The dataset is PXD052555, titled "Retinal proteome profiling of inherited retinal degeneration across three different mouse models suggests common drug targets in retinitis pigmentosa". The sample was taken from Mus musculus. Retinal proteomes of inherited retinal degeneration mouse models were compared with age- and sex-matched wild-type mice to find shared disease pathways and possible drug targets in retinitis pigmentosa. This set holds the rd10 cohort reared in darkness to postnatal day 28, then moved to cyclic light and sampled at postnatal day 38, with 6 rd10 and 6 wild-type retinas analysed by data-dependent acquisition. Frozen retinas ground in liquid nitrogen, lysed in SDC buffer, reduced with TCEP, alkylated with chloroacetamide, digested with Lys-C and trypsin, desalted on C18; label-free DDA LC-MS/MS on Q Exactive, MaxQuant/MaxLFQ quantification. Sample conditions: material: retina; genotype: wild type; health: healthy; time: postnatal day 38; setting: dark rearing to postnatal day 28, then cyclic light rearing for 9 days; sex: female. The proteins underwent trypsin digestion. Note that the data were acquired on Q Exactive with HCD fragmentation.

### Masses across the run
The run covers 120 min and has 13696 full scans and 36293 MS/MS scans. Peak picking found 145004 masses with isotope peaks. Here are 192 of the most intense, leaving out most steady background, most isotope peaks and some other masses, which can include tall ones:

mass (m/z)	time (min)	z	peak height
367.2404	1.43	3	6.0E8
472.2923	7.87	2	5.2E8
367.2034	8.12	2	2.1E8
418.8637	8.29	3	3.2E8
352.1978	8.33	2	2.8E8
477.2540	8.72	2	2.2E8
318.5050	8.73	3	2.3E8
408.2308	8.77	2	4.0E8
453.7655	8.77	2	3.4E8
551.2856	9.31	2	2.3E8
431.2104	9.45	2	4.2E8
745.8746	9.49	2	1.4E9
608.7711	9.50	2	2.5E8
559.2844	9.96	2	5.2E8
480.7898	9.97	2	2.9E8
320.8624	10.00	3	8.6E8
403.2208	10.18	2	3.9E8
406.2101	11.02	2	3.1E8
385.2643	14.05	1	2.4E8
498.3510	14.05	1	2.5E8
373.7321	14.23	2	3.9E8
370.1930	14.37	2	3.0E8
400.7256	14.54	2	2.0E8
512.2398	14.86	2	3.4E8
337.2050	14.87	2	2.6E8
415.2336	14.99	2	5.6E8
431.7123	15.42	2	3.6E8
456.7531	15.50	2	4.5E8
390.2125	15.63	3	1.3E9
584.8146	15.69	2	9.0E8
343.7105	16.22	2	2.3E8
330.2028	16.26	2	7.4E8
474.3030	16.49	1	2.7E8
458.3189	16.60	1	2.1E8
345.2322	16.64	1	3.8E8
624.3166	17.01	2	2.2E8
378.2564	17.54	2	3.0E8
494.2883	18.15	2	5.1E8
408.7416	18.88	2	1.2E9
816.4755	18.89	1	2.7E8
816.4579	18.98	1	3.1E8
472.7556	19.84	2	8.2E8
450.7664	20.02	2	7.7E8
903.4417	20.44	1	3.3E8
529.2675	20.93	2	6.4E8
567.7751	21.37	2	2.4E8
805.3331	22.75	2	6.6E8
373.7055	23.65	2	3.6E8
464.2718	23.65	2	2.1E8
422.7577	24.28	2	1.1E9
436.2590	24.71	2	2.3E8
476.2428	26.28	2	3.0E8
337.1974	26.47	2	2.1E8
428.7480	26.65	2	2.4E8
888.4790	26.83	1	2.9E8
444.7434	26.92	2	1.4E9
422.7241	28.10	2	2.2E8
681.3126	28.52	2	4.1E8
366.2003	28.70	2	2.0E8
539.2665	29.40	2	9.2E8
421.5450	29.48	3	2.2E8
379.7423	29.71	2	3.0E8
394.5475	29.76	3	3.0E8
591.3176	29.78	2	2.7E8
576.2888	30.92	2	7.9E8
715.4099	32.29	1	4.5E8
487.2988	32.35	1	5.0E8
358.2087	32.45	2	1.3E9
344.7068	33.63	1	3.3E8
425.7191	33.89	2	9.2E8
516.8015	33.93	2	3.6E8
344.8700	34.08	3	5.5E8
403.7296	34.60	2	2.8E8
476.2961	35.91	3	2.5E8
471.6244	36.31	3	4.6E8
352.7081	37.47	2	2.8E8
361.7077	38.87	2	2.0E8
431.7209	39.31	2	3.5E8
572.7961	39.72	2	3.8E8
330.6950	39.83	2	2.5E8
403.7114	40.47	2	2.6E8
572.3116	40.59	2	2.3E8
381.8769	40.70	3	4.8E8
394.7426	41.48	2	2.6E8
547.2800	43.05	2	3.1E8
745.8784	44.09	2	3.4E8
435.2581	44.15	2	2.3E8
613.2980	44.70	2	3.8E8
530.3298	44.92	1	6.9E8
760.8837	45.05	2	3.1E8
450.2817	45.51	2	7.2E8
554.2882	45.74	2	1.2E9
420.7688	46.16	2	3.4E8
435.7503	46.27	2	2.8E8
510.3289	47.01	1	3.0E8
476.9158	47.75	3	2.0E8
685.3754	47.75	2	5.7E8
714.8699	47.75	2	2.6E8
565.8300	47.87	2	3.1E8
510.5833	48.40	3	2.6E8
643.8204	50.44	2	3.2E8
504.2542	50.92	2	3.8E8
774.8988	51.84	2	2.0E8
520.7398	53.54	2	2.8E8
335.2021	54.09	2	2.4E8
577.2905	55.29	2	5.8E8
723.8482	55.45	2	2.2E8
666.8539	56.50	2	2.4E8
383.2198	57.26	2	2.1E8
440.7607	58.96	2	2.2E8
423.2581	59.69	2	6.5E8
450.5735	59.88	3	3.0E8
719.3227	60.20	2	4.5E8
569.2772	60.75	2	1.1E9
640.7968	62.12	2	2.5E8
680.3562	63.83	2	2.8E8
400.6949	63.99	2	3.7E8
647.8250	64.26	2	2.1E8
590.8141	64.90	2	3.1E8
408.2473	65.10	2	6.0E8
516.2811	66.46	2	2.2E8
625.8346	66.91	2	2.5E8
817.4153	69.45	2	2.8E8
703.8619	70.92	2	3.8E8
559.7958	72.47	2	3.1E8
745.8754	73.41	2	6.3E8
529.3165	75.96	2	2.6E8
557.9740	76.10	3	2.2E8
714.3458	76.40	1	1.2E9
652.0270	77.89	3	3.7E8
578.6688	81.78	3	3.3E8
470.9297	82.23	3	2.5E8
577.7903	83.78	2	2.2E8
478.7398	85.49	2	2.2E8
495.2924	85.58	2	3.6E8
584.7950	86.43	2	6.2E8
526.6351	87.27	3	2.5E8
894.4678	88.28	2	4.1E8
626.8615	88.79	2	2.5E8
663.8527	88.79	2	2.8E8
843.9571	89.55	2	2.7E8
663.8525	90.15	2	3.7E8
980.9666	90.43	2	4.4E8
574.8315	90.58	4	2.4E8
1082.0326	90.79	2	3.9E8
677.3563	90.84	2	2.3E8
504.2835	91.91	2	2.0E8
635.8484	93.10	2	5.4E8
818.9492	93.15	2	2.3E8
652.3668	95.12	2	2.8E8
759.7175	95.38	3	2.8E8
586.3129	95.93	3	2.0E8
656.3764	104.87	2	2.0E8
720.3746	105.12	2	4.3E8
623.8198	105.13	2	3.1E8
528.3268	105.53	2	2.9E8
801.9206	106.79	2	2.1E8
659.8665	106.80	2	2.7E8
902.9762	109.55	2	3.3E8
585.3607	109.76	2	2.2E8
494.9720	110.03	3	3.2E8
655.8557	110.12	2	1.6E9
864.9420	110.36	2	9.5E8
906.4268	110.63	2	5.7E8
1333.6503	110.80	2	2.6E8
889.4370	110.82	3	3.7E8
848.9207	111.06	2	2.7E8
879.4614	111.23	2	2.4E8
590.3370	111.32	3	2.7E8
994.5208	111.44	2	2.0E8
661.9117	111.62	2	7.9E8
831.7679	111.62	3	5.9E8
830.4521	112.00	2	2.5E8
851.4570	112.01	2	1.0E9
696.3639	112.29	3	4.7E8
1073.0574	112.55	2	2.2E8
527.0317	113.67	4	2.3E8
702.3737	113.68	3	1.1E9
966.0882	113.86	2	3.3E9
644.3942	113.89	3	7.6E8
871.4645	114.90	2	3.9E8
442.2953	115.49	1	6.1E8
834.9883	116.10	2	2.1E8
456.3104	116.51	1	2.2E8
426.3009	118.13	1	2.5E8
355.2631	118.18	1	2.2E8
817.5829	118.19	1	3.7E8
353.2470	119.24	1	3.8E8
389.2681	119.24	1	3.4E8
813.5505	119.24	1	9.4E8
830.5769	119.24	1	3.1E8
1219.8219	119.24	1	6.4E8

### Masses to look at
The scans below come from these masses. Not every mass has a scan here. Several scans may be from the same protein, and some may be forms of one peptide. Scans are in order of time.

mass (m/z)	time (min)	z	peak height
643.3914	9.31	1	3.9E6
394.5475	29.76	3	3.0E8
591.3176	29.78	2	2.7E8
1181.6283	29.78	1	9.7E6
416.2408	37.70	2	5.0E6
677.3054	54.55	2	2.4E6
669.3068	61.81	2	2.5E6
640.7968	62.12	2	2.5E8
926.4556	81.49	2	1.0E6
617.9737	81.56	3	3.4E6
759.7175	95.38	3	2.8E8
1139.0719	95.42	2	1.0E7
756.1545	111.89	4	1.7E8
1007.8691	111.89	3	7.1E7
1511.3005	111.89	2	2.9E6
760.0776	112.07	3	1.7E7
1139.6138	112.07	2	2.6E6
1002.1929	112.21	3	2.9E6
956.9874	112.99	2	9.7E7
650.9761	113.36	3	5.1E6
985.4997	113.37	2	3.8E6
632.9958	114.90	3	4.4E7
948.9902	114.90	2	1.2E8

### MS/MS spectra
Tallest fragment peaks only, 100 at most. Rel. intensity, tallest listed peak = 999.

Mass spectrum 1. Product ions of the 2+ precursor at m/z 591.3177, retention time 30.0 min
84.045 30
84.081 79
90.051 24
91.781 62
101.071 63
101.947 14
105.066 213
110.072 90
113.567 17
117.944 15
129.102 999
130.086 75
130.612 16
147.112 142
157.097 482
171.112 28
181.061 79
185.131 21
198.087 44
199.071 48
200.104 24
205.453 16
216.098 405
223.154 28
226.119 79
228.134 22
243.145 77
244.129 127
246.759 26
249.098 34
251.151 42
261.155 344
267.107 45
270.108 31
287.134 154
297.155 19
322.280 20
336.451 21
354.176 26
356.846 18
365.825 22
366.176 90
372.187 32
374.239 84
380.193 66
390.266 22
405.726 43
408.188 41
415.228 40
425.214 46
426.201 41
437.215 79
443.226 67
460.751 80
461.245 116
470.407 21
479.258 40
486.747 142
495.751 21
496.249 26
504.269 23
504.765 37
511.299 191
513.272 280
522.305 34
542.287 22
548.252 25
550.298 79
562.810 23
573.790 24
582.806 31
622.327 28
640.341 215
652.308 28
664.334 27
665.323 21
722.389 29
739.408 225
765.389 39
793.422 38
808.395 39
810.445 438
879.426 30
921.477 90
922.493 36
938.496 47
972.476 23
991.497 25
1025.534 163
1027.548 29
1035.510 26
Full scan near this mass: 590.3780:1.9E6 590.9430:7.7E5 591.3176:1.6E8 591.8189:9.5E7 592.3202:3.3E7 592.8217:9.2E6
Top candidate: GVSQAVEHINK (firm)
Source protein: Alpha-enolase (Eno1, P17182)
Matched peaks: 147.112 -> y_1 | 261.155 -> y_2 | 374.239 -> y_3 | 511.299 -> y_4 | 640.341 -> y_5 | 739.408 -> y_6 | 810.445 -> y_7 | 405.726 -> y_7 2+ | 938.496 -> y_8 | 1025.534 -> y_9 | 513.272 -> y_9 2+ | 562.810 -> y_10 2+ | 157.097 -> b_2 | 244.129 -> b_3 | 372.187 -> b_4 | 443.226 -> b_5 | 542.287 -> b_6 | 808.395 -> b_8 | 921.477 -> b_9 | 461.245 -> b_9 2+ | 1035.510 -> b_10 | 130.086 -> y_1-NH3 | 243.145 -> y_2-H2O | 622.327 -> y_5-H2O | 793.422 -> y_7-NH3 | 460.751 -> y_8-H2O 2+ | 504.269 -> y_9-H2O 2+ | 226.119 -> b_3-H2O | 354.176 -> b_4-H2O | 425.214 -> b_5-H2O | 426.201 -> b_5-NH3 | 129.102 -> a_2 | 415.228 -> a_5 | 582.806 -> p-NH3 2+ | 171.112 -> int(AV) | 198.087 -> int(SQ-H2O) | 200.104 -> int(QA) | 216.098 -> int(SQ) | 223.154 -> int(HI-CO) | 228.134 -> int(IN) | 249.098 -> int(EH-H2O) | 251.151 -> int(HI) | 267.107 -> int(EH) | 287.134 -> int(SQA) | 366.176 -> int(VEH) | 380.193 -> int(EHI) | 437.215 -> int(AVEH) | 479.258 -> int(VEHI) | 84.045 -> imm(E-H2O) | 84.081 -> imm(K-NH3) | 101.071 -> imm(Q) | 110.072 -> imm(H)

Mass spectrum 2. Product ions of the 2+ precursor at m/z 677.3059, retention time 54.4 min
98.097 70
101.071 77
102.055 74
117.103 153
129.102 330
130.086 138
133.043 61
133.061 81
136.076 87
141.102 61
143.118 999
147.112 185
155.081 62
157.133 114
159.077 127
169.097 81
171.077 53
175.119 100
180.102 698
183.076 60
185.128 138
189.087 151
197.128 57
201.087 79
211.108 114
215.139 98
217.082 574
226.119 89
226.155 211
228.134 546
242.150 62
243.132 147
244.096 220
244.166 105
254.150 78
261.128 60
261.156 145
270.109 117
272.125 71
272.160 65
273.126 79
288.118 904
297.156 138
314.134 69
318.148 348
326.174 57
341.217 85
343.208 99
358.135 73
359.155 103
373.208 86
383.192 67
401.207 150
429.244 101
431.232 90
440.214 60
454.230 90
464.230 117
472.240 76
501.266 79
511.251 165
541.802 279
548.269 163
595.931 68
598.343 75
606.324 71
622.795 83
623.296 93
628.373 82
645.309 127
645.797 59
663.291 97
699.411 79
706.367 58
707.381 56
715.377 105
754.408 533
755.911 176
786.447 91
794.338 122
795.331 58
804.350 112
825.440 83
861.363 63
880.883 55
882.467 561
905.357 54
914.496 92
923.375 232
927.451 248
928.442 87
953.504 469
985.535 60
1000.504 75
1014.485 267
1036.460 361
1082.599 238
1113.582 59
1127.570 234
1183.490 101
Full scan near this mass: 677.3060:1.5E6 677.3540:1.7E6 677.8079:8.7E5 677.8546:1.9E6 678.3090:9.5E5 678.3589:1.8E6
Top candidate: [Carbamidomethyl]-LM[Oxidation]IEMDGTENK (good)
Source protein: Alpha-enolase (Eno1, P17182)
Matched peaks: 147.112 -> y_1 | 261.156 -> y_2 | 548.269 -> y_5 | 663.291 -> y_6 | 794.338 -> y_7 | 923.375 -> y_8 | 1036.460 -> y_9 | 1183.490 -> y_10 | 318.148 -> b_2 | 431.232 -> b_3 | 129.102 -> y_1-H2O | 130.086 -> y_1-NH3 | 905.357 -> y_8-H2O | 254.150 -> b_2-CH4SO | 143.118 -> a_1 | 102.055 -> imm(E)

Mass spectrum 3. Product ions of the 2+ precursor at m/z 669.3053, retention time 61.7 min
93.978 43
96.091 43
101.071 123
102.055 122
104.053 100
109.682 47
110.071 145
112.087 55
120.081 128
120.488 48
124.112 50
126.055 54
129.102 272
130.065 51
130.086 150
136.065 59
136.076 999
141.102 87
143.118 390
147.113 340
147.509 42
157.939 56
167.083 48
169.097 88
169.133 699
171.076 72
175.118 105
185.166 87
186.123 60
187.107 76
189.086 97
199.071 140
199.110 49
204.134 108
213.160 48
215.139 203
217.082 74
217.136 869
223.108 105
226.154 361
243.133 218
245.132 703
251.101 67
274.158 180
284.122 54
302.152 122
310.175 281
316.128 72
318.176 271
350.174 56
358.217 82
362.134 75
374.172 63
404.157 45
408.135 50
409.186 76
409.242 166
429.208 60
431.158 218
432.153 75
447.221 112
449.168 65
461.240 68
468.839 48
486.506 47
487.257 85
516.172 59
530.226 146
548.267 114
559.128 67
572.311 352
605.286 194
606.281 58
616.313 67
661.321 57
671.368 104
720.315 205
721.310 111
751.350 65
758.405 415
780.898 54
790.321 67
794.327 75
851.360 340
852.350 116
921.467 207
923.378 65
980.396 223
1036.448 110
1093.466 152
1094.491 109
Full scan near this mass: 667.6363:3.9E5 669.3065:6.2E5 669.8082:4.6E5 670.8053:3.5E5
Top candidate: LMIEMDGTE[Carbamidomethyl]NK (speculative)
Source protein: Alpha-enolase (Eno1, P17182), if the peptide is right
Matched peaks: 147.113 -> y_1 | 447.221 -> y_3 | 548.267 -> y_4 | 605.286 -> y_5 | 720.315 -> y_6 | 851.360 -> y_7 | 980.396 -> y_8 | 1093.466 -> y_9 | 245.132 -> b_2 | 358.217 -> b_3 | 487.257 -> b_4 | 129.102 -> y_1-H2O | 130.086 -> y_1-NH3 | 429.208 -> y_3-H2O | 217.136 -> a_2 | 374.172 -> int(MIE) | 102.055 -> imm(E) | 104.053 -> imm(M)

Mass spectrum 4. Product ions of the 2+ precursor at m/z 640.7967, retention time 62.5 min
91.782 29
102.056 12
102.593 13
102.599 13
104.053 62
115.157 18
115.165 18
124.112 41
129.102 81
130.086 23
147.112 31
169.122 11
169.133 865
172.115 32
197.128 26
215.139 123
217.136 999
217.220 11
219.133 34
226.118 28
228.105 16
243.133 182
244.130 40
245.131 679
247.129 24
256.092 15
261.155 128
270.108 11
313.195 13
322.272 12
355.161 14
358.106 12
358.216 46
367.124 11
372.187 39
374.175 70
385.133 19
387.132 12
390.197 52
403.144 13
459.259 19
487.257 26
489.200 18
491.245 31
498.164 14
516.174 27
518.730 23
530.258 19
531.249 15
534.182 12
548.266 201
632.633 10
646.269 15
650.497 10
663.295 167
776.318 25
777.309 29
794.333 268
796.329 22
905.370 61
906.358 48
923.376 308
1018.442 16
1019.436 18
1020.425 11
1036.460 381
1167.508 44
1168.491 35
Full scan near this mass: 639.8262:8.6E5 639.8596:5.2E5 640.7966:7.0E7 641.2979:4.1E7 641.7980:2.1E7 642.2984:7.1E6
Relative to scan 2, this peptide measures about 73.02 Da lighter. The peaks in common include scan 2's y_1, y_2, y_5, y_6, y_7, y_8 and y_9. Shifted by that mass: scan 2's b_2 to 245.131, b_3 to 358.216.
Top candidate: LMIEMDGTENK (firm)
Source protein: Alpha-enolase (Eno1, P17182)
Matched peaks: 147.112 -> y_1 | 261.155 -> y_2 | 390.197 -> y_3 | 491.245 -> y_4 | 548.266 -> y_5 | 663.295 -> y_6 | 794.333 -> y_7 | 923.376 -> y_8 | 1036.460 -> y_9 | 518.730 -> y_9 2+ | 1167.508 -> y_10 | 245.131 -> b_2 | 358.216 -> b_3 | 487.257 -> b_4 | 129.102 -> y_1-H2O | 130.086 -> y_1-NH3 | 244.130 -> y_2-NH3 | 372.187 -> y_3-H2O | 530.258 -> y_5-H2O | 646.269 -> y_6-NH3 | 776.318 -> y_7-H2O | 777.309 -> y_7-NH3 | 905.370 -> y_8-H2O | 1018.442 -> y_9-H2O | 1019.436 -> y_9-NH3 | 217.136 -> a_2 | 459.259 -> a_4 | 215.139 -> int(IE-CO) | 243.133 -> int(IE) | 374.175 -> int(MIE) | 403.144 -> int(DGTE) | 489.200 -> int(IEMD) | 102.056 -> imm(E) | 104.053 -> imm(M)

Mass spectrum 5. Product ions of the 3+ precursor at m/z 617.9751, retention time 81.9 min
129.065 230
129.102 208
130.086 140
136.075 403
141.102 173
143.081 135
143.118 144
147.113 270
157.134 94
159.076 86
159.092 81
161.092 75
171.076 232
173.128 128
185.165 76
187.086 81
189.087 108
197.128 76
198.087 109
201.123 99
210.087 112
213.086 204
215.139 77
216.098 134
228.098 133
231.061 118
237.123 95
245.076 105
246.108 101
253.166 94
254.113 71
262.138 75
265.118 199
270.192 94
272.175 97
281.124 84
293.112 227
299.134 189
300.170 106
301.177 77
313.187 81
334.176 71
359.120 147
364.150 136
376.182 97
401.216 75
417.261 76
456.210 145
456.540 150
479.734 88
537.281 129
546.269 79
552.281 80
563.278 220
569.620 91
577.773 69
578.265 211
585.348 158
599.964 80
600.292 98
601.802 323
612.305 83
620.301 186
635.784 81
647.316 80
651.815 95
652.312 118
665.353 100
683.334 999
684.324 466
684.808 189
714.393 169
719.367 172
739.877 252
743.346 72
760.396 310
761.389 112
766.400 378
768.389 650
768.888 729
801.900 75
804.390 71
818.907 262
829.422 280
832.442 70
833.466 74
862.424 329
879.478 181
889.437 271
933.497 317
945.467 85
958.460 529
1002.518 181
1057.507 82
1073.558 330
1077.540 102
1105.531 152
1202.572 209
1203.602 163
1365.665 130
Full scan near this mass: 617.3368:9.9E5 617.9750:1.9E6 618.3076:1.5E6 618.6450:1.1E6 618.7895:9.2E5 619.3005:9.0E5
Top candidate: GASTGIYEALELRDNDK (firm)
Source protein: Alpha-enolase (Eno1, P17182)
Matched peaks: 147.113 -> y_1 | 262.138 -> y_2 | 376.182 -> y_3 | 246.108 -> y_4 2+ | 647.316 -> y_5 | 760.396 -> y_6 | 889.437 -> y_7 | 1002.518 -> y_8 | 1073.558 -> y_9 | 537.281 -> y_9 2+ | 601.802 -> y_10 2+ | 1365.665 -> y_11 | 683.334 -> y_11 2+ | 739.877 -> y_12 2+ | 768.389 -> y_13 2+ | 818.907 -> y_14 2+ | 862.424 -> y_15 2+ | 129.065 -> b_2 | 216.098 -> b_3 | 129.102 -> y_1-H2O | 130.086 -> y_1-NH3 | 198.087 -> b_3-H2O | 299.134 -> b_4-H2O | 945.467 -> b_10-H2O | 334.176 -> int(GIY) | 364.150 -> int(YEA) | 136.075 -> imm(Y) | 768.888 -> y_13 2+ isotope

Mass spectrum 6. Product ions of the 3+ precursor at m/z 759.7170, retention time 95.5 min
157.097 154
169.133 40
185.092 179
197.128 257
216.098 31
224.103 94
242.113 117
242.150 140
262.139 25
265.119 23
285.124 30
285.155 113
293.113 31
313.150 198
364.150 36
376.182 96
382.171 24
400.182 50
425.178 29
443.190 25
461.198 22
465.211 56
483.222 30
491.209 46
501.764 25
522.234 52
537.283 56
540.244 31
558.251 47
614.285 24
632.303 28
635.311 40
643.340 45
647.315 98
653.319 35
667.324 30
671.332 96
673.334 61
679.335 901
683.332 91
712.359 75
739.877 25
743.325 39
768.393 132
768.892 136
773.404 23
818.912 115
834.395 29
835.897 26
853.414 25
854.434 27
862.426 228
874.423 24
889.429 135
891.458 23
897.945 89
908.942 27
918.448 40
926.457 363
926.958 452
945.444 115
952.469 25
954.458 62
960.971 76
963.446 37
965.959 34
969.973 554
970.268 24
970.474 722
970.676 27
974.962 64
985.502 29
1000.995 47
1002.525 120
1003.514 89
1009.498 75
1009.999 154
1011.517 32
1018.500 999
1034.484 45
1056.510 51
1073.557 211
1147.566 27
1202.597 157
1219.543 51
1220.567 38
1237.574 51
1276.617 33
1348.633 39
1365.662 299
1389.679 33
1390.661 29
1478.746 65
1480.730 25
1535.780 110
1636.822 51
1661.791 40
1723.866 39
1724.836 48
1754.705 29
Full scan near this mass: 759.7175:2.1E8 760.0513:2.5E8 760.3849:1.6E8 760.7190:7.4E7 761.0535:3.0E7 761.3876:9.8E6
Compared with scan 5, this peptide measures about 425.23 Da heavier. Shared peaks include that scan's y_9, y_9 2+, y_11, y_11 2+, y_12 2+, y_13 2+, y_14 2+ and y_15 2+.
Top candidate: AAVPSGASTGIYEALELRDNDK (firm)
Source protein: Alpha-enolase (Eno1, P17182)
Matched peaks: 262.139 -> y_2 | 376.182 -> y_3 | 491.209 -> y_4 | 647.315 -> y_5 | 889.429 -> y_7 | 1002.525 -> y_8 | 501.764 -> y_8 2+ | 1073.557 -> y_9 | 537.283 -> y_9 2+ | 1202.597 -> y_10 | 1365.662 -> y_11 | 683.332 -> y_11 2+ | 1478.746 -> y_12 | 739.877 -> y_12 2+ | 1535.780 -> y_13 | 768.393 -> y_13 2+ | 1636.822 -> y_14 | 818.912 -> y_14 2+ | 862.426 -> y_15 2+ | 897.945 -> y_16 2+ | 926.457 -> y_17 2+ | 969.973 -> y_18 2+ | 1018.500 -> y_19 2+ | 679.335 -> y_19 3+ | 712.359 -> y_20 3+ | 242.150 -> b_3 | 985.502 -> y_8-NH3 | 1348.633 -> y_11-NH3 | 960.971 -> y_18-H2O 2+ | 1009.498 -> y_19-H2O 2+ | 157.097 -> int(PS-CO) | 169.133 -> int(VP-CO) | 185.092 -> int(PS) | 197.128 -> int(VP) | 216.098 -> int(SGA) | 224.103 -> int(PSG-H2O) | 242.113 -> int(PSG) | 265.119 -> int(YE-CO) | 293.113 -> int(YE) | 313.150 -> int(PSGA) | 364.150 -> int(YEA) | 400.182 -> int(PSGAS) | 768.892 -> y_13 2+ isotope | 926.958 -> y_17 2+ isotope | 970.474 -> y_18 2+ isotope | 1009.999 -> y_19-H2O 2+ isotope

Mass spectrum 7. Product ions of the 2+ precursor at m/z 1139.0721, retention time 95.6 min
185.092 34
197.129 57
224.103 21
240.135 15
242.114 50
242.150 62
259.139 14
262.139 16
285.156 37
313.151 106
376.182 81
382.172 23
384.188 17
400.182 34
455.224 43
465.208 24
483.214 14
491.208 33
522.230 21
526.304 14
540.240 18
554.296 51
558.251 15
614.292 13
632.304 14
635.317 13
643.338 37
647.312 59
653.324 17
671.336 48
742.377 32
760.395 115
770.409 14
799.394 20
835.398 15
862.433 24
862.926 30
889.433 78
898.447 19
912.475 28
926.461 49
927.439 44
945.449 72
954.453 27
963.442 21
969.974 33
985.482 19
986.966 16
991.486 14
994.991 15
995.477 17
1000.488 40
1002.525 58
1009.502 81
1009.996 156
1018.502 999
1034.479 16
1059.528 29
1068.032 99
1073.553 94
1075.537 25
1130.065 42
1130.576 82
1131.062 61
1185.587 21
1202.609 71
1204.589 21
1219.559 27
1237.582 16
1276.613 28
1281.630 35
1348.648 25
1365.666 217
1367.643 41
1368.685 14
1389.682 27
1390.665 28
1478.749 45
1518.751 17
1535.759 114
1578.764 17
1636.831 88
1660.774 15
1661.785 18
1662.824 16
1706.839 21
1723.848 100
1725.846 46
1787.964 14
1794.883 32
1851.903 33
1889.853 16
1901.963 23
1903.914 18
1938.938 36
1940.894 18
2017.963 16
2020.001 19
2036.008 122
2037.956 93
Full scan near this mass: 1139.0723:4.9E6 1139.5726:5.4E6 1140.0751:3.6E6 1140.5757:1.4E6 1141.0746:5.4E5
The same neutral mass as scan 6, at another charge and at about the same time. Recurring here: scan 6's y_11, y_12, y_13, y_14, y_15 2+, y_17 2+, y_18 2+ and y_19 2+.
Top candidate: AAVPSGASTGIYEALELRDNDK (firm)
Source protein: Alpha-enolase (Eno1, P17182)
Matched peaks: 262.139 -> y_2 | 376.182 -> y_3 | 491.208 -> y_4 | 647.312 -> y_5 | 760.395 -> y_6 | 889.433 -> y_7 | 1002.525 -> y_8 | 1073.553 -> y_9 | 1202.609 -> y_10 | 1365.666 -> y_11 | 1478.749 -> y_12 | 1535.759 -> y_13 | 1636.831 -> y_14 | 1723.848 -> y_15 | 862.433 -> y_15 2+ | 1794.883 -> y_16 | 1851.903 -> y_17 | 926.461 -> y_17 2+ | 1938.938 -> y_18 | 969.974 -> y_18 2+ | 2036.008 -> y_19 | 1018.502 -> y_19 2+ | 1068.032 -> y_20 2+ | 242.150 -> b_3 | 554.296 -> b_7 | 742.377 -> b_9 | 799.394 -> b_10 | 912.475 -> b_11 | 1075.537 -> b_12 | 1204.589 -> b_13 | 1901.963 -> b_19 | 985.482 -> y_8-NH3 | 1185.587 -> y_10-NH3 | 1348.648 -> y_11-NH3 | 1518.751 -> y_13-NH3 | 1706.839 -> y_15-NH3 | 2017.963 -> y_19-H2O | 1009.502 -> y_19-H2O 2+ | 1009.996 -> y_19-NH3 2+ | 1059.528 -> y_20-NH3 2+ | 1130.065 -> p-H2O 2+ | 1130.576 -> p-NH3 2+ | 185.092 -> int(PS) | 197.129 -> int(VP) | 224.103 -> int(PSG-H2O) | 242.114 -> int(PSG) | 313.151 -> int(PSGA) | 400.182 -> int(PSGAS)

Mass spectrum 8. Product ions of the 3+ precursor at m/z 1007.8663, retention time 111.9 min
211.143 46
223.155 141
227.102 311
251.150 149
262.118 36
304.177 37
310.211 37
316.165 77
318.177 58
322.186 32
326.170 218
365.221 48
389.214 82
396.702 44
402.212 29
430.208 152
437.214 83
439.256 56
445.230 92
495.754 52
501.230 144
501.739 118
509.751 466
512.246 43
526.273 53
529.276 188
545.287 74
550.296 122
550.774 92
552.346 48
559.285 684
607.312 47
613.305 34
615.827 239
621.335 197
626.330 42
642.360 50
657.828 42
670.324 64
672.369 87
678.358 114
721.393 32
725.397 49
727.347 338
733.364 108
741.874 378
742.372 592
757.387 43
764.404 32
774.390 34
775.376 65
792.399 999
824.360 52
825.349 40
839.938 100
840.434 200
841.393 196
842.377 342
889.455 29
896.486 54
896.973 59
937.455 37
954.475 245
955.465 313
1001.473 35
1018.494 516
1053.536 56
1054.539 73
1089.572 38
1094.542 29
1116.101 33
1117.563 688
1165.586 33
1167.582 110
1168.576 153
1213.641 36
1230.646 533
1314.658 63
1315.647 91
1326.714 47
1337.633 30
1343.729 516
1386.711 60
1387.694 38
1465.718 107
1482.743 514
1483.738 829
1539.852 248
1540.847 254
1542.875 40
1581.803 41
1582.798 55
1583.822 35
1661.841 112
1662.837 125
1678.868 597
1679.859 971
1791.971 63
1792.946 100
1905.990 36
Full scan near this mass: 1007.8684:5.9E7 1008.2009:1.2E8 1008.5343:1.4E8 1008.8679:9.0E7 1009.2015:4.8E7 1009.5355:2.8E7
Top candidate: HIADLAGNPEVILPVPAFNVINGGSHAGNK (firm)
Source protein: Alpha-enolase (Eno1, P17182)
Matched peaks: 318.177 -> y_3 | 389.214 -> y_4 | 526.273 -> y_5 | 613.305 -> y_6 | 670.324 -> y_7 | 727.347 -> y_8 | 841.393 -> y_9 | 954.475 -> y_10 | 1053.536 -> y_11 | 1167.582 -> y_12 | 1314.658 -> y_13 | 657.828 -> y_13 2+ | 1482.743 -> y_15 | 741.874 -> y_15 2+ | 1581.803 -> y_16 | 1678.868 -> y_17 | 839.938 -> y_17 2+ | 896.486 -> y_18 2+ | 251.150 -> b_2 | 322.186 -> b_3 | 437.214 -> b_4 | 550.296 -> b_5 | 621.335 -> b_6 | 678.358 -> b_7 | 792.399 -> b_8 | 396.702 -> b_8 2+ | 889.455 -> b_9 | 445.230 -> b_9 2+ | 1018.494 -> b_10 | 509.751 -> b_10 2+ | 1117.563 -> b_11 | 559.285 -> b_11 2+ | 1230.646 -> b_12 | 615.827 -> b_12 2+ | 1343.729 -> b_13 | 672.369 -> b_13 2+ | 1539.852 -> b_15 | 824.360 -> y_9-NH3 | 937.455 -> y_10-NH3 | 1465.718 -> y_15-NH3 | 733.364 -> y_15-NH3 2+ | 1661.841 -> y_17-NH3 | 304.177 -> b_3-H2O | 774.390 -> b_8-H2O | 775.376 -> b_8-NH3 | 1001.473 -> b_10-NH3 | 550.774 -> b_11-NH3 2+ | 607.312 -> b_12-NH3 2+ | 1326.714 -> b_13-NH3 | 223.155 -> a_2 | 764.404 -> a_8 | 1089.572 -> a_11 | 211.143 -> int(LP) | 227.102 -> int(PE) | 262.118 -> int(FN) | 310.211 -> int(LPV) | 316.165 -> int(PAF) | 326.170 -> int(PEV) | 365.221 -> int(PVPA) | 430.208 -> int(PAFN) | 439.256 -> int(PEVI) | 529.276 -> int(PAFNV) | 626.330 -> int(PVPAFN) | 642.360 -> int(PAFNVI) | 742.372 -> y_15 2+ isotope | 840.434 -> y_17 2+ isotope | 1054.539 -> y_11 isotope | 1168.576 -> y_12 isotope | 1483.738 -> y_15 isotope | 1540.847 -> b_15 isotope | 1582.798 -> y_16 isotope | 1662.837 -> y_17-NH3 isotope | 1679.859 -> y_17 isotope

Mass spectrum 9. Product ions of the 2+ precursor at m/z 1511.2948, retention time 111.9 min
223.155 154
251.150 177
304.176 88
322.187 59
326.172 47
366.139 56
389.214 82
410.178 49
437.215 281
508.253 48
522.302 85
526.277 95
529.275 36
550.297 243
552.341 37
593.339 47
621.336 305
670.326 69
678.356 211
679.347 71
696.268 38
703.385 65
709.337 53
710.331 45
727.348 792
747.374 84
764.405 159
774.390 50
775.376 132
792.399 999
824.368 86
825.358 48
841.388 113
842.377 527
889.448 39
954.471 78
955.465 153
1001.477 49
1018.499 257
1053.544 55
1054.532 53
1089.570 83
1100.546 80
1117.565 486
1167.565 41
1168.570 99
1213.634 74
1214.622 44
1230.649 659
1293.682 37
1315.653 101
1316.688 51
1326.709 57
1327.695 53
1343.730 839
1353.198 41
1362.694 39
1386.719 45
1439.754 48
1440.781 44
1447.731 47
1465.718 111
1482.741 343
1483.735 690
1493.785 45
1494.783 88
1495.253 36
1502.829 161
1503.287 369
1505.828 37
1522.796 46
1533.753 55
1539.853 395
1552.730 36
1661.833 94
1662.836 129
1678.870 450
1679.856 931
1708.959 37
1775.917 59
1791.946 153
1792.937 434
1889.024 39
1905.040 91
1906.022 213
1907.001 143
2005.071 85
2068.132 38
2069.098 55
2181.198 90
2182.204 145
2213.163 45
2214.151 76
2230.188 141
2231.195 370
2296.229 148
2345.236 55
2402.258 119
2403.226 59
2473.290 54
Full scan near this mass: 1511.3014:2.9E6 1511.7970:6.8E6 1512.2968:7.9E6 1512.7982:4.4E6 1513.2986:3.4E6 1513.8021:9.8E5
The same neutral mass as scan 8, at another charge and at about the same time. Shared peaks include scan 8's y_5, y_7, y_8, y_9, y_10, y_11, y_15 and y_17.
Top candidate: HIADLAGNPEVILPVPAFNVINGGSHAGNK (firm)
Source protein: Alpha-enolase (Eno1, P17182)
Matched peaks: 389.214 -> y_4 | 526.277 -> y_5 | 670.326 -> y_7 | 727.348 -> y_8 | 841.388 -> y_9 | 954.471 -> y_10 | 1053.544 -> y_11 | 1482.741 -> y_15 | 1678.870 -> y_17 | 1791.946 -> y_18 | 1905.040 -> y_19 | 2230.188 -> y_22 | 251.150 -> b_2 | 322.187 -> b_3 | 437.215 -> b_4 | 550.297 -> b_5 | 621.336 -> b_6 | 678.356 -> b_7 | 792.399 -> b_8 | 889.448 -> b_9 | 1018.499 -> b_10 | 1117.565 -> b_11 | 1230.649 -> b_12 | 1343.730 -> b_13 | 1440.781 -> b_14 | 1539.853 -> b_15 | 2068.132 -> b_20 | 2181.198 -> b_21 | 709.337 -> y_8-H2O | 824.368 -> y_9-NH3 | 1465.718 -> y_15-NH3 | 1661.833 -> y_17-NH3 | 2213.163 -> y_22-NH3 | 304.176 -> b_3-H2O | 774.390 -> b_8-H2O | 775.376 -> b_8-NH3 | 1001.477 -> b_10-NH3 | 1100.546 -> b_11-NH3 | 1326.709 -> b_13-NH3 | 223.155 -> a_2 | 522.302 -> a_5 | 593.339 -> a_6 | 764.405 -> a_8 | 1089.570 -> a_11 | 326.172 -> int(PEV) | 529.275 -> int(PAFNV) | 552.341 -> int(PEVIL) | 1662.836 -> y_17-NH3 isotope | 2182.204 -> b_21 isotope | 2214.151 -> y_22-NH3 isotope | 2231.195 -> y_22 isotope

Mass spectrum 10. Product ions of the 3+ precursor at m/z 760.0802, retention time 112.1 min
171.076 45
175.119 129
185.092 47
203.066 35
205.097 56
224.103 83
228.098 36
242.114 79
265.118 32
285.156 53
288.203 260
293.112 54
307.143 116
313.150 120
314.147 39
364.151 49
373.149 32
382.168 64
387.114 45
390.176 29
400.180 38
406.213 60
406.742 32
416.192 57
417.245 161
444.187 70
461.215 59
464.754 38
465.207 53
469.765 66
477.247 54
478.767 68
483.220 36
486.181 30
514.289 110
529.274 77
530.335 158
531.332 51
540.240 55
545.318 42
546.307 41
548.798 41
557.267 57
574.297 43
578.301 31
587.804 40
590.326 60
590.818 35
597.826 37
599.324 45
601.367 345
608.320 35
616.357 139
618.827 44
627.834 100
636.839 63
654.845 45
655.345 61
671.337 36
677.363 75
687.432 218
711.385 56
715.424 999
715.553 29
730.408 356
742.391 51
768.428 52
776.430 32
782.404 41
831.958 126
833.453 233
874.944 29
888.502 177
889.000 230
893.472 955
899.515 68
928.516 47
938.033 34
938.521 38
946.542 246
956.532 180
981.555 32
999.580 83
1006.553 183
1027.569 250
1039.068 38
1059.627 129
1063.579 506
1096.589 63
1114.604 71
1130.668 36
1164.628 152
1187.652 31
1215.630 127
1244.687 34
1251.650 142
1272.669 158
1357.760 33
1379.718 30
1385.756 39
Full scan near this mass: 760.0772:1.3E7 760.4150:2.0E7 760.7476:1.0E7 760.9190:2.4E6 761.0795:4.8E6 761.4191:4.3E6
Top candidate: GLFRAAVPSGASTGIYEALELR (firm)
Source protein: Alpha-enolase (Eno1, P17182) (or a close relative)
Matched peaks: 175.119 -> y_1 | 288.203 -> y_2 | 417.245 -> y_3 | 601.367 -> y_5 | 730.408 -> y_6 | 893.472 -> y_7 | 1006.553 -> y_8 | 1063.579 -> y_9 | 1164.628 -> y_10 | 1251.650 -> y_11 | 1379.718 -> y_13 | 782.404 -> y_15 2+ | 545.318 -> b_5 | 616.357 -> b_6 | 715.424 -> b_7 | 406.742 -> b_8 2+ | 899.515 -> b_9 | 956.532 -> b_10 | 478.767 -> b_10 2+ | 1027.569 -> b_11 | 514.289 -> b_11 2+ | 1114.604 -> b_12 | 1272.669 -> b_14 | 636.839 -> b_14 2+ | 1385.756 -> b_15 | 874.944 -> b_18 2+ | 599.324 -> b_6-NH3 | 938.521 -> b_10-H2O | 469.765 -> b_10-H2O 2+ | 1096.589 -> b_12-H2O | 548.798 -> b_12-H2O 2+ | 627.834 -> b_14-H2O 2+ | 687.432 -> a_7 | 999.580 -> a_11 | 1357.760 -> a_15 | 185.092 -> int(PS) | 224.103 -> int(PSG-H2O) | 242.114 -> int(PSG) | 265.118 -> int(YE-CO) | 293.112 -> int(YE) | 313.150 -> int(PSGA) | 364.151 -> int(YEA) | 400.180 -> int(PSGAS)
Likely co-fragmented peptide: FGANAILGVSLAVC[Carbamidomethyl]K [z=2] - 205.097 -> b_2 | 307.143 -> y_2 | 390.176 -> b_4 | 406.213 -> y_3 | 461.215 -> b_5 | 477.247 -> y_4 | 574.297 -> b_6 | 677.363 -> y_6 | 776.430 -> y_7 | 833.453 -> y_8 | 946.542 -> y_9 | 1059.627 -> y_10 | 1130.668 -> y_11

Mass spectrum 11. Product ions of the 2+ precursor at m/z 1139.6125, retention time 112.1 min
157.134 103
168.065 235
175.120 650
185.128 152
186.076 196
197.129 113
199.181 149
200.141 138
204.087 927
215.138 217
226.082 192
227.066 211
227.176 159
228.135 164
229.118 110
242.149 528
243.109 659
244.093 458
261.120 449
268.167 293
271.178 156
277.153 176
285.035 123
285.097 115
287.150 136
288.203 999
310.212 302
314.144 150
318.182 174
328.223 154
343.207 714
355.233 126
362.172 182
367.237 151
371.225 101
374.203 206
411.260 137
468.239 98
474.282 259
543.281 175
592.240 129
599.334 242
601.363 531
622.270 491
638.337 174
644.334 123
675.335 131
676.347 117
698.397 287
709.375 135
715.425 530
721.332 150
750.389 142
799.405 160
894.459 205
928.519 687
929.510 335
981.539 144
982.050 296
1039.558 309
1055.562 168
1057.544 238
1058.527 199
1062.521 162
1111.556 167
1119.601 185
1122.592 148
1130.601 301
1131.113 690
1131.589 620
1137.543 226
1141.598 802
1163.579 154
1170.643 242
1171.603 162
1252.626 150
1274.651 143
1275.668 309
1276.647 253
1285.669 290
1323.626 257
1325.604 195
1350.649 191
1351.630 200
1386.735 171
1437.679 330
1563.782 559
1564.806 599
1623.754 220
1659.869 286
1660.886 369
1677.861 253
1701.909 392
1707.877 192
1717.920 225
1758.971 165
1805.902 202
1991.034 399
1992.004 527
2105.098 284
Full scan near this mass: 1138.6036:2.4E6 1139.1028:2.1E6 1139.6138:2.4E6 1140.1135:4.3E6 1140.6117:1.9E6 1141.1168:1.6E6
Same neutral mass as scan 10, at another charge and at about the same time. Recurring here: that scan's b_7, y_1, y_2 and y_5.
Top candidate: GLFRAAVPSGASTGIYEALELR (good)
Source protein: Alpha-enolase (Eno1, P17182) (or a close relative)
Matched peaks: 175.120 -> y_1 | 288.203 -> y_2 | 601.363 -> y_5 | 1563.782 -> y_15 | 318.182 -> b_3 | 474.282 -> b_4 | 715.425 -> b_7 | 1677.861 -> b_17 | 1991.034 -> b_20 | 271.178 -> y_2-NH3 | 894.459 -> y_18-NH3 2+ | 599.334 -> b_6-NH3 | 698.397 -> b_7-NH3 | 1659.869 -> b_17-H2O | 1130.601 -> p-H2O 2+ | 1131.113 -> p-NH3 2+ | 242.149 -> int(AAV) | 268.167 -> int(AVP) | 1660.886 -> b_17-H2O isotope

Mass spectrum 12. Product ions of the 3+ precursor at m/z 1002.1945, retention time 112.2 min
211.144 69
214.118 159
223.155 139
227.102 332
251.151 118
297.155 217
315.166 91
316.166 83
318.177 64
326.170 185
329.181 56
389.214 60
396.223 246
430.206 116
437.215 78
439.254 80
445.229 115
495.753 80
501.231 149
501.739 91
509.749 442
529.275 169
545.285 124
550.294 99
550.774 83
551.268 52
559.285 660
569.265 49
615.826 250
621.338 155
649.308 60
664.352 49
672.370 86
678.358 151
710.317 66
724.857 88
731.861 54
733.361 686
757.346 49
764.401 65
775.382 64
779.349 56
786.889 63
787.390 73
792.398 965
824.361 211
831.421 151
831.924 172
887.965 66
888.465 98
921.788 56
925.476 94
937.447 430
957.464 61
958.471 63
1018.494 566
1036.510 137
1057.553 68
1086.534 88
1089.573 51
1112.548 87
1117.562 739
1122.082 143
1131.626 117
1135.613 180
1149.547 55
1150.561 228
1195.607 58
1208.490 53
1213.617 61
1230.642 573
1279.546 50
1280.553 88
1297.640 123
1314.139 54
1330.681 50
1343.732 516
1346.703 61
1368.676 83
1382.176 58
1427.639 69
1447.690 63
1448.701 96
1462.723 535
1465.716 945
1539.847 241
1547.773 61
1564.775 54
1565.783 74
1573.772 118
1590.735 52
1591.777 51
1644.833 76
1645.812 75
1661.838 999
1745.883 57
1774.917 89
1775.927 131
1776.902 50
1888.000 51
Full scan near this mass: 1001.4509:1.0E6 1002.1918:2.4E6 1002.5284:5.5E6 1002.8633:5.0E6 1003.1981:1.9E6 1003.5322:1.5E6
Top candidate: HIADLAGNPEVILPVPAFNVIN[Ammonia-loss]GGSHAGNK (tentative) / HIADLAGNPEVILPVPAFNVINGGSHAGN[Ammonia-loss]K (speculative)
The doubt is over which residue is modified.
Source protein: Alpha-enolase (Eno1, P17182), if the peptide is right
Matched peaks, assuming the first: 318.177 -> y_3 | 389.214 -> y_4 | 824.361 -> y_9 | 937.447 -> y_10 | 1036.510 -> y_11 | 1150.561 -> y_12 | 1297.640 -> y_13 | 649.308 -> y_13 2+ | 1368.676 -> y_14 | 1465.716 -> y_15 | 733.361 -> y_15 2+ | 1564.775 -> y_16 | 1661.838 -> y_17 | 831.421 -> y_17 2+ | 1774.917 -> y_18 | 887.965 -> y_18 2+ | 1888.000 -> y_19 | 251.151 -> b_2 | 437.215 -> b_4 | 550.294 -> b_5 | 621.338 -> b_6 | 678.358 -> b_7 | 792.398 -> b_8 | 445.229 -> b_9 2+ | 1018.494 -> b_10 | 509.749 -> b_10 2+ | 1117.562 -> b_11 | 559.285 -> b_11 2+ | 1230.642 -> b_12 | 615.826 -> b_12 2+ | 1343.732 -> b_13 | 672.370 -> b_13 2+ | 1539.847 -> b_15 | 710.317 -> y_8-NH3 | 1447.690 -> y_15-H2O | 1448.701 -> y_15-NH3 | 724.857 -> y_15-NH3 2+ | 1547.773 -> y_16-NH3 | 1644.833 -> y_17-NH3 | 775.382 -> b_8-NH3 | 501.231 -> b_10-NH3 2+ | 550.774 -> b_11-NH3 2+ | 1213.617 -> b_12-NH3 | 223.155 -> a_2 | 764.401 -> a_8 | 1089.573 -> a_11 | 211.144 -> int(LP) | 214.118 -> int(NV) | 227.102 -> int(PE) | 316.166 -> int(PAF) | 326.170 -> int(PEV) | 430.206 -> int(PAFN) | 439.254 -> int(PEVI) | 529.275 -> int(PAFNV) | 831.924 -> y_17 2+ isotope | 888.465 -> y_18 2+ isotope | 1565.783 -> y_16 isotope | 1775.927 -> y_18 isotope

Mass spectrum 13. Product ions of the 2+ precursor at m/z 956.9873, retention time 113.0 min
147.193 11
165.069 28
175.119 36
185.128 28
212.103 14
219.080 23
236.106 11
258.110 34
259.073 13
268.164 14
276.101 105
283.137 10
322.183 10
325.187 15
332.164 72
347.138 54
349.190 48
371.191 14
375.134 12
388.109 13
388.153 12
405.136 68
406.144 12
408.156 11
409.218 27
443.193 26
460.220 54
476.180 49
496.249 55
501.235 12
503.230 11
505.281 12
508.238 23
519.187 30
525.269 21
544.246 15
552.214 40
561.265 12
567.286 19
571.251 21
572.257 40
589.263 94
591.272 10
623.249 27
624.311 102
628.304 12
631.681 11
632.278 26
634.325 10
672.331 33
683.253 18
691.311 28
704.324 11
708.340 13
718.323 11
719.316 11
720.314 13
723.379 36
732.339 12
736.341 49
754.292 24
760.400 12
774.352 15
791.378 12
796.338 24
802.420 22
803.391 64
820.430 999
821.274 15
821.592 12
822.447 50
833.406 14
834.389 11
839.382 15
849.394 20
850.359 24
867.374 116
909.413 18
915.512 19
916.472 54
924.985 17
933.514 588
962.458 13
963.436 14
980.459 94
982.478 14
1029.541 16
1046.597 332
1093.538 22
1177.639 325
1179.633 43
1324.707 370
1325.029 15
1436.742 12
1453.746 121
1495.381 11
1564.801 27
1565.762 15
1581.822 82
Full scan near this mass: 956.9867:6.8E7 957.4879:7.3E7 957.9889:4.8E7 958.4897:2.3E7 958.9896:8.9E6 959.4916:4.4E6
Top candidate: LAM[Oxidation]QEFMILPVGASSFR (firm)
Source protein: Alpha-enolase (Eno1, P17182)
Matched peaks: 175.119 -> y_1 | 322.183 -> y_2 | 409.218 -> y_3 | 496.249 -> y_4 | 567.286 -> y_5 | 624.311 -> y_6 | 723.379 -> y_7 | 820.430 -> y_8 | 933.514 -> y_9 | 1046.597 -> y_10 | 1177.639 -> y_11 | 1324.707 -> y_12 | 1453.746 -> y_13 | 1581.822 -> y_14 | 185.128 -> b_2 | 332.164 -> b_3 | 460.220 -> b_4 | 589.263 -> b_5 | 736.341 -> b_6 | 867.374 -> b_7 | 980.459 -> b_8 | 1093.538 -> b_9 | 802.420 -> y_8-H2O | 915.512 -> y_9-H2O | 1436.742 -> y_13-NH3 | 1564.801 -> y_14-NH3 | 268.164 -> b_3-CH4SO | 443.193 -> b_4-NH3 | 525.269 -> b_5-CH4SO | 571.251 -> b_5-H2O | 672.331 -> b_6-CH4SO | 718.323 -> b_6-H2O | 719.316 -> b_6-NH3 | 850.359 -> b_7-NH3 | 962.458 -> b_8-H2O | 963.436 -> b_8-NH3 | 1029.541 -> b_9-CH4SO | 708.340 -> a_6 | 839.382 -> a_7 | 924.985 -> p-CH4SO 2+ | 219.080 -> int(AM[Oxidation]) | 258.110 -> int(QE) | 276.101 -> int(M[Oxidation]Q) | 325.187 -> int(PVGA) | 347.138 -> int(AM[Oxidation]Q) | 408.156 -> int(EFM) | 476.180 -> int(AM[Oxidation]QE) | 505.281 -> int(FMIL) | 552.214 -> int(M[Oxidation]QEF)

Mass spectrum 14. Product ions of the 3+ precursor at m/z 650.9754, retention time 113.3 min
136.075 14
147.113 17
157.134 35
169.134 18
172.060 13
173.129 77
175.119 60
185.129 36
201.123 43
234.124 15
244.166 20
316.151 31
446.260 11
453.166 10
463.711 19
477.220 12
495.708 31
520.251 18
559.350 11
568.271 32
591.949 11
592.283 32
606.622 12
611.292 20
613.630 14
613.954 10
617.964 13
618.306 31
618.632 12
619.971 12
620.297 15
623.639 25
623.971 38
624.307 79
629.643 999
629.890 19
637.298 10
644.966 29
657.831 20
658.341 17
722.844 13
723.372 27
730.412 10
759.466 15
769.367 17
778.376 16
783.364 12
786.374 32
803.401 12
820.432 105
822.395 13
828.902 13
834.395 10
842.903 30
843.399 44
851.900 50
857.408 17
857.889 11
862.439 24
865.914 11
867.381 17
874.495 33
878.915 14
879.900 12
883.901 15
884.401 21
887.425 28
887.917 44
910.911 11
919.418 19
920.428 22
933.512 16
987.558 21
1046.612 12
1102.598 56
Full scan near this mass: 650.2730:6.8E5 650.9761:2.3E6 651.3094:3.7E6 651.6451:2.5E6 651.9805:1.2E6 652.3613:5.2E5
Compared with scan 13, the neutral mass is about 37.94 Da heavier. Recurring here: that scan's b_2, y_1, y_6, y_7, y_8 and y_9.
Top candidate: LAMQEFM[Oxidation]ILPVGASSFR + a calcium ion in place of two protons (+37.947 Da) (site open) (tentative) / LAM[Oxidation]QEFMILPVGASSFR + a calcium ion in place of two protons (+37.947 Da) (site open) (speculative)
The doubt is over which residue is modified.
Source protein: Alpha-enolase (Eno1, P17182)
Matched peaks, assuming the first: 175.119 -> y_1 | 624.307 -> y_6 | 723.372 -> y_7 | 820.432 -> y_8 | 933.512 -> y_9 | 883.901 -> y_15 2+ | 919.418 -> y_16 2+ | 185.129 -> b_2 | 803.401 -> y_8-NH3 | 851.900 -> y_15-CH4SO 2+ | 887.425 -> y_16-CH4SO 2+ | 910.911 -> y_16-NH3 2+ | 157.134 -> a_2 | 629.643 -> p-CH4SO 3+ | 644.966 -> p-H2O 3+ | 884.401 -> y_15 2+ isotope

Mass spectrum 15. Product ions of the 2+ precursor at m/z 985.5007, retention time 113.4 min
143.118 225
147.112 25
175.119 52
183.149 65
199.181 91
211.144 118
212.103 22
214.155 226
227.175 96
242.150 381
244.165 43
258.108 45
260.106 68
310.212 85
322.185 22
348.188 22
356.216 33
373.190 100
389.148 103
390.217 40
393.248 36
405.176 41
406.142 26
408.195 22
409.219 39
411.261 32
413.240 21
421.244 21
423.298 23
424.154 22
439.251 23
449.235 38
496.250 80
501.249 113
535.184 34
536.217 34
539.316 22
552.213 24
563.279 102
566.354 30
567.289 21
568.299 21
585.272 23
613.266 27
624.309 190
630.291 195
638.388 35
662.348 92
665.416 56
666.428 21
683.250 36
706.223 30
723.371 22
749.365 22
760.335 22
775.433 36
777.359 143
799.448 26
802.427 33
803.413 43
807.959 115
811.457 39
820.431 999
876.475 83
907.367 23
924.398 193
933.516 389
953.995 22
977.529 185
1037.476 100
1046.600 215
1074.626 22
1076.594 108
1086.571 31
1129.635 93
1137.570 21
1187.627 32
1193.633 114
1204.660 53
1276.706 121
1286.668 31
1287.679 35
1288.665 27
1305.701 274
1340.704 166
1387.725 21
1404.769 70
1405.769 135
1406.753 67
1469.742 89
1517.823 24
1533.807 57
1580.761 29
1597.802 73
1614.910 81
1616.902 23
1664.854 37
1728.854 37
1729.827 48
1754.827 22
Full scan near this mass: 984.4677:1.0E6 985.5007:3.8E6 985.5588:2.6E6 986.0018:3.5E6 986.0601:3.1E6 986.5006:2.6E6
Relative to scan 13, this peptide measures about 57.03 Da heavier. The peaks in common include scan 13's y_3, y_4, y_5, y_6, y_7, y_8, y_9 and y_10. Shifted by that mass: that scan's b_2 to 242.150, b_7 to 924.398, b_8 to 1037.476.
Top candidate: [Carbamidomethyl]-LAMQEFM[Oxidation]ILPVGASSFR (fair)
Source protein: Alpha-enolase (Eno1, P17182), if the peptide is right
Matched peaks: 175.119 -> y_1 | 322.185 -> y_2 | 409.219 -> y_3 | 496.250 -> y_4 | 567.289 -> y_5 | 624.309 -> y_6 | 723.371 -> y_7 | 820.431 -> y_8 | 933.516 -> y_9 | 1046.600 -> y_10 | 1193.633 -> y_11 | 1340.704 -> y_12 | 1469.742 -> y_13 | 1597.802 -> y_14 | 1728.854 -> y_15 | 242.150 -> b_2 | 373.190 -> b_3 | 501.249 -> b_4 | 630.291 -> b_5 | 777.359 -> b_6 | 924.398 -> b_7 | 1037.476 -> b_8 | 802.427 -> y_8-H2O | 1129.635 -> y_11-CH4SO | 1276.706 -> y_12-CH4SO | 1533.807 -> y_14-CH4SO | 1664.854 -> y_15-CH4SO | 613.266 -> b_5-NH3 | 760.335 -> b_6-NH3 | 907.367 -> b_7-NH3 | 1086.571 -> b_9-CH4SO | 143.118 -> a_1 | 214.155 -> a_2 | 749.365 -> a_6 | 183.149 -> int(LP-CO) | 199.181 -> int(IL-CO) | 211.144 -> int(LP) | 227.175 -> int(IL) | 258.108 -> int(QE) | 260.106 -> int(MQ) | 310.212 -> int(LPV) | 389.148 -> int(MQE) | 405.176 -> int(QEF) | 406.142 -> int(EFM[Oxidation]-H2O) | 408.195 -> int(FM[Oxidation]I) | 423.298 -> int(ILPV) | 424.154 -> int(EFM[Oxidation]) | 536.217 -> int(MQEF) | 552.213 -> int(QEFM[Oxidation])

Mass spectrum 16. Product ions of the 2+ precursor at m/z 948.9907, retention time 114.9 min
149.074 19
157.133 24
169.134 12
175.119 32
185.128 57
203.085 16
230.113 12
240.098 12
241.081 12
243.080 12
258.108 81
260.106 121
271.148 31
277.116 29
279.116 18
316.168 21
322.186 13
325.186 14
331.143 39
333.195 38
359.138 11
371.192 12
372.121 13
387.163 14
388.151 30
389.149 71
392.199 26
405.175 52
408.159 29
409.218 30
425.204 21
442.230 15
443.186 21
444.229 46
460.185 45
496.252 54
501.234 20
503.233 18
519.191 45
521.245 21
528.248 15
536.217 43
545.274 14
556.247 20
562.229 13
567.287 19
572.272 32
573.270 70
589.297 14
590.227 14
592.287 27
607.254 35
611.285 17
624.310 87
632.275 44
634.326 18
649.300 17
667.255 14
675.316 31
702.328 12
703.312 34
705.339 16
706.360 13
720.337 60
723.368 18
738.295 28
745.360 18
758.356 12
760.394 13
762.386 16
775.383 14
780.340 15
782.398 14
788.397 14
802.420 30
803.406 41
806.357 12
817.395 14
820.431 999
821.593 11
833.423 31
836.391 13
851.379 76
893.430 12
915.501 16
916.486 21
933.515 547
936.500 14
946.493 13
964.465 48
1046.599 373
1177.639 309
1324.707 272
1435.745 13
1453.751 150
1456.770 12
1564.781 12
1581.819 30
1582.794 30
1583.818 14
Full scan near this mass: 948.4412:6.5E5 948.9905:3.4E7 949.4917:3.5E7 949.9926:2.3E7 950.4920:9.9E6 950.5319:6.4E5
Relative to scan 13, this peptide measures about 15.99 Da lighter. The peaks in common include that scan's y_6, y_8, y_9, y_10, y_11, y_12, y_13 and y_14. Shifted by that mass: that scan's b_3 to 316.168, b_4 to 444.229, b_5 to 573.270, b_6 to 720.337, b_7 to 851.379.
Top candidate: LAMQEFMILPVGASSFR (firm)
Source protein: Alpha-enolase (Eno1, P17182)
Matched peaks: 175.119 -> y_1 | 322.186 -> y_2 | 409.218 -> y_3 | 496.252 -> y_4 | 567.287 -> y_5 | 624.310 -> y_6 | 820.431 -> y_8 | 933.515 -> y_9 | 1046.599 -> y_10 | 1177.639 -> y_11 | 1324.707 -> y_12 | 1453.751 -> y_13 | 1581.819 -> y_14 | 185.128 -> b_2 | 316.168 -> b_3 | 444.229 -> b_4 | 573.270 -> b_5 | 720.337 -> b_6 | 851.379 -> b_7 | 964.465 -> b_8 | 802.420 -> y_8-H2O | 803.406 -> y_8-NH3 | 915.501 -> y_9-H2O | 916.486 -> y_9-NH3 | 1435.745 -> y_13-H2O | 1564.781 -> y_14-NH3 | 782.398 -> y_14-H2O 2+ | 556.247 -> b_5-NH3 | 702.328 -> b_6-H2O | 703.312 -> b_6-NH3 | 157.133 -> a_2 | 545.274 -> a_5 | 203.085 -> int(AM) | 230.113 -> int(QE-CO) | 240.098 -> int(QE-H2O) | 258.108 -> int(QE) | 260.106 -> int(MQ) | 277.116 -> int(EF) | 279.116 -> int(FM) | 325.186 -> int(PVGA) | 331.143 -> int(AMQ) | 387.163 -> int(QEF-H2O) | 389.149 -> int(MQE) | 392.199 -> int(FMI) | 405.175 -> int(QEF) | 408.159 -> int(EFM) | 460.185 -> int(AMQE) | 521.245 -> int(EFMI) | 536.217 -> int(MQEF)

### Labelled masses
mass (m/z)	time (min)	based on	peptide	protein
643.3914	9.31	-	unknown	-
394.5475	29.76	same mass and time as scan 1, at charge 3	GVSQAVEHINK	Eno1
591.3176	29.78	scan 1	GVSQAVEHINK	Eno1
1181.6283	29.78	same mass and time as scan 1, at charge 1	GVSQAVEHINK	Eno1
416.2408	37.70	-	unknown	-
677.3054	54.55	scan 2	[Carbamidomethyl]-LM[Oxidation]IEMDGTENK	Eno1
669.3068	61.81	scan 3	LMIEMDGTE[Carbamidomethyl]NK (only a guess)	Eno1, if the peptide is right
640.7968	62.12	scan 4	LMIEMDGTENK	Eno1
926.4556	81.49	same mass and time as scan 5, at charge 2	GASTGIYEALELRDNDK	Eno1
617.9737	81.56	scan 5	GASTGIYEALELRDNDK	Eno1
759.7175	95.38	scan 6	AAVPSGASTGIYEALELRDNDK	Eno1
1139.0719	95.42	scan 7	AAVPSGASTGIYEALELRDNDK	Eno1
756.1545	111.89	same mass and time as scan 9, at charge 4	HIADLAGNPEVILPVPAFNVINGGSHAGNK	Eno1
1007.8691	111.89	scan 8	HIADLAGNPEVILPVPAFNVINGGSHAGNK	Eno1
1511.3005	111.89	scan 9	HIADLAGNPEVILPVPAFNVINGGSHAGNK	Eno1
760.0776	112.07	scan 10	GLFRAAVPSGASTGIYEALELR	Eno1 (or a close relative)
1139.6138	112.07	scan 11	GLFRAAVPSGASTGIYEALELR	Eno1 (or a close relative)
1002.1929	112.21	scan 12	HIADLAGNPEVILPVPAFNVIN[Ammonia-loss]GGSHAGNK (only a guess)	Eno1, if the peptide is right
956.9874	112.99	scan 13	LAM[Oxidation]QEFMILPVGASSFR	Eno1
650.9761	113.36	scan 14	LAMQEFM[Oxidation]ILPVGASSFR, carrying a calcium ion in place of two protons (+37.947 Da) at an undetermined site (site uncertain)	Eno1
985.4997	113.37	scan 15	[Carbamidomethyl]-LAMQEFM[Oxidation]ILPVGASSFR (uncertain)	Eno1, if the peptide is right
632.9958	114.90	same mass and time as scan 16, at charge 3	LAMQEFMILPVGASSFR	Eno1
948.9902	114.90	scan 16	LAMQEFMILPVGASSFR	Eno1

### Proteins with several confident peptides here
- Scans 1, 2, 4, 5, 6, 7, 8, 9, 10, 11, 13, 14 and 16: 7 peptides of Alpha-enolase (Eno1, P17182). These scans cover residues 29-54, 61-71, 93-103 and 133-179 of its 434 residues. 1 of the peptides could also come from a close relative. Scans 3, 12 and 15 may belong here too.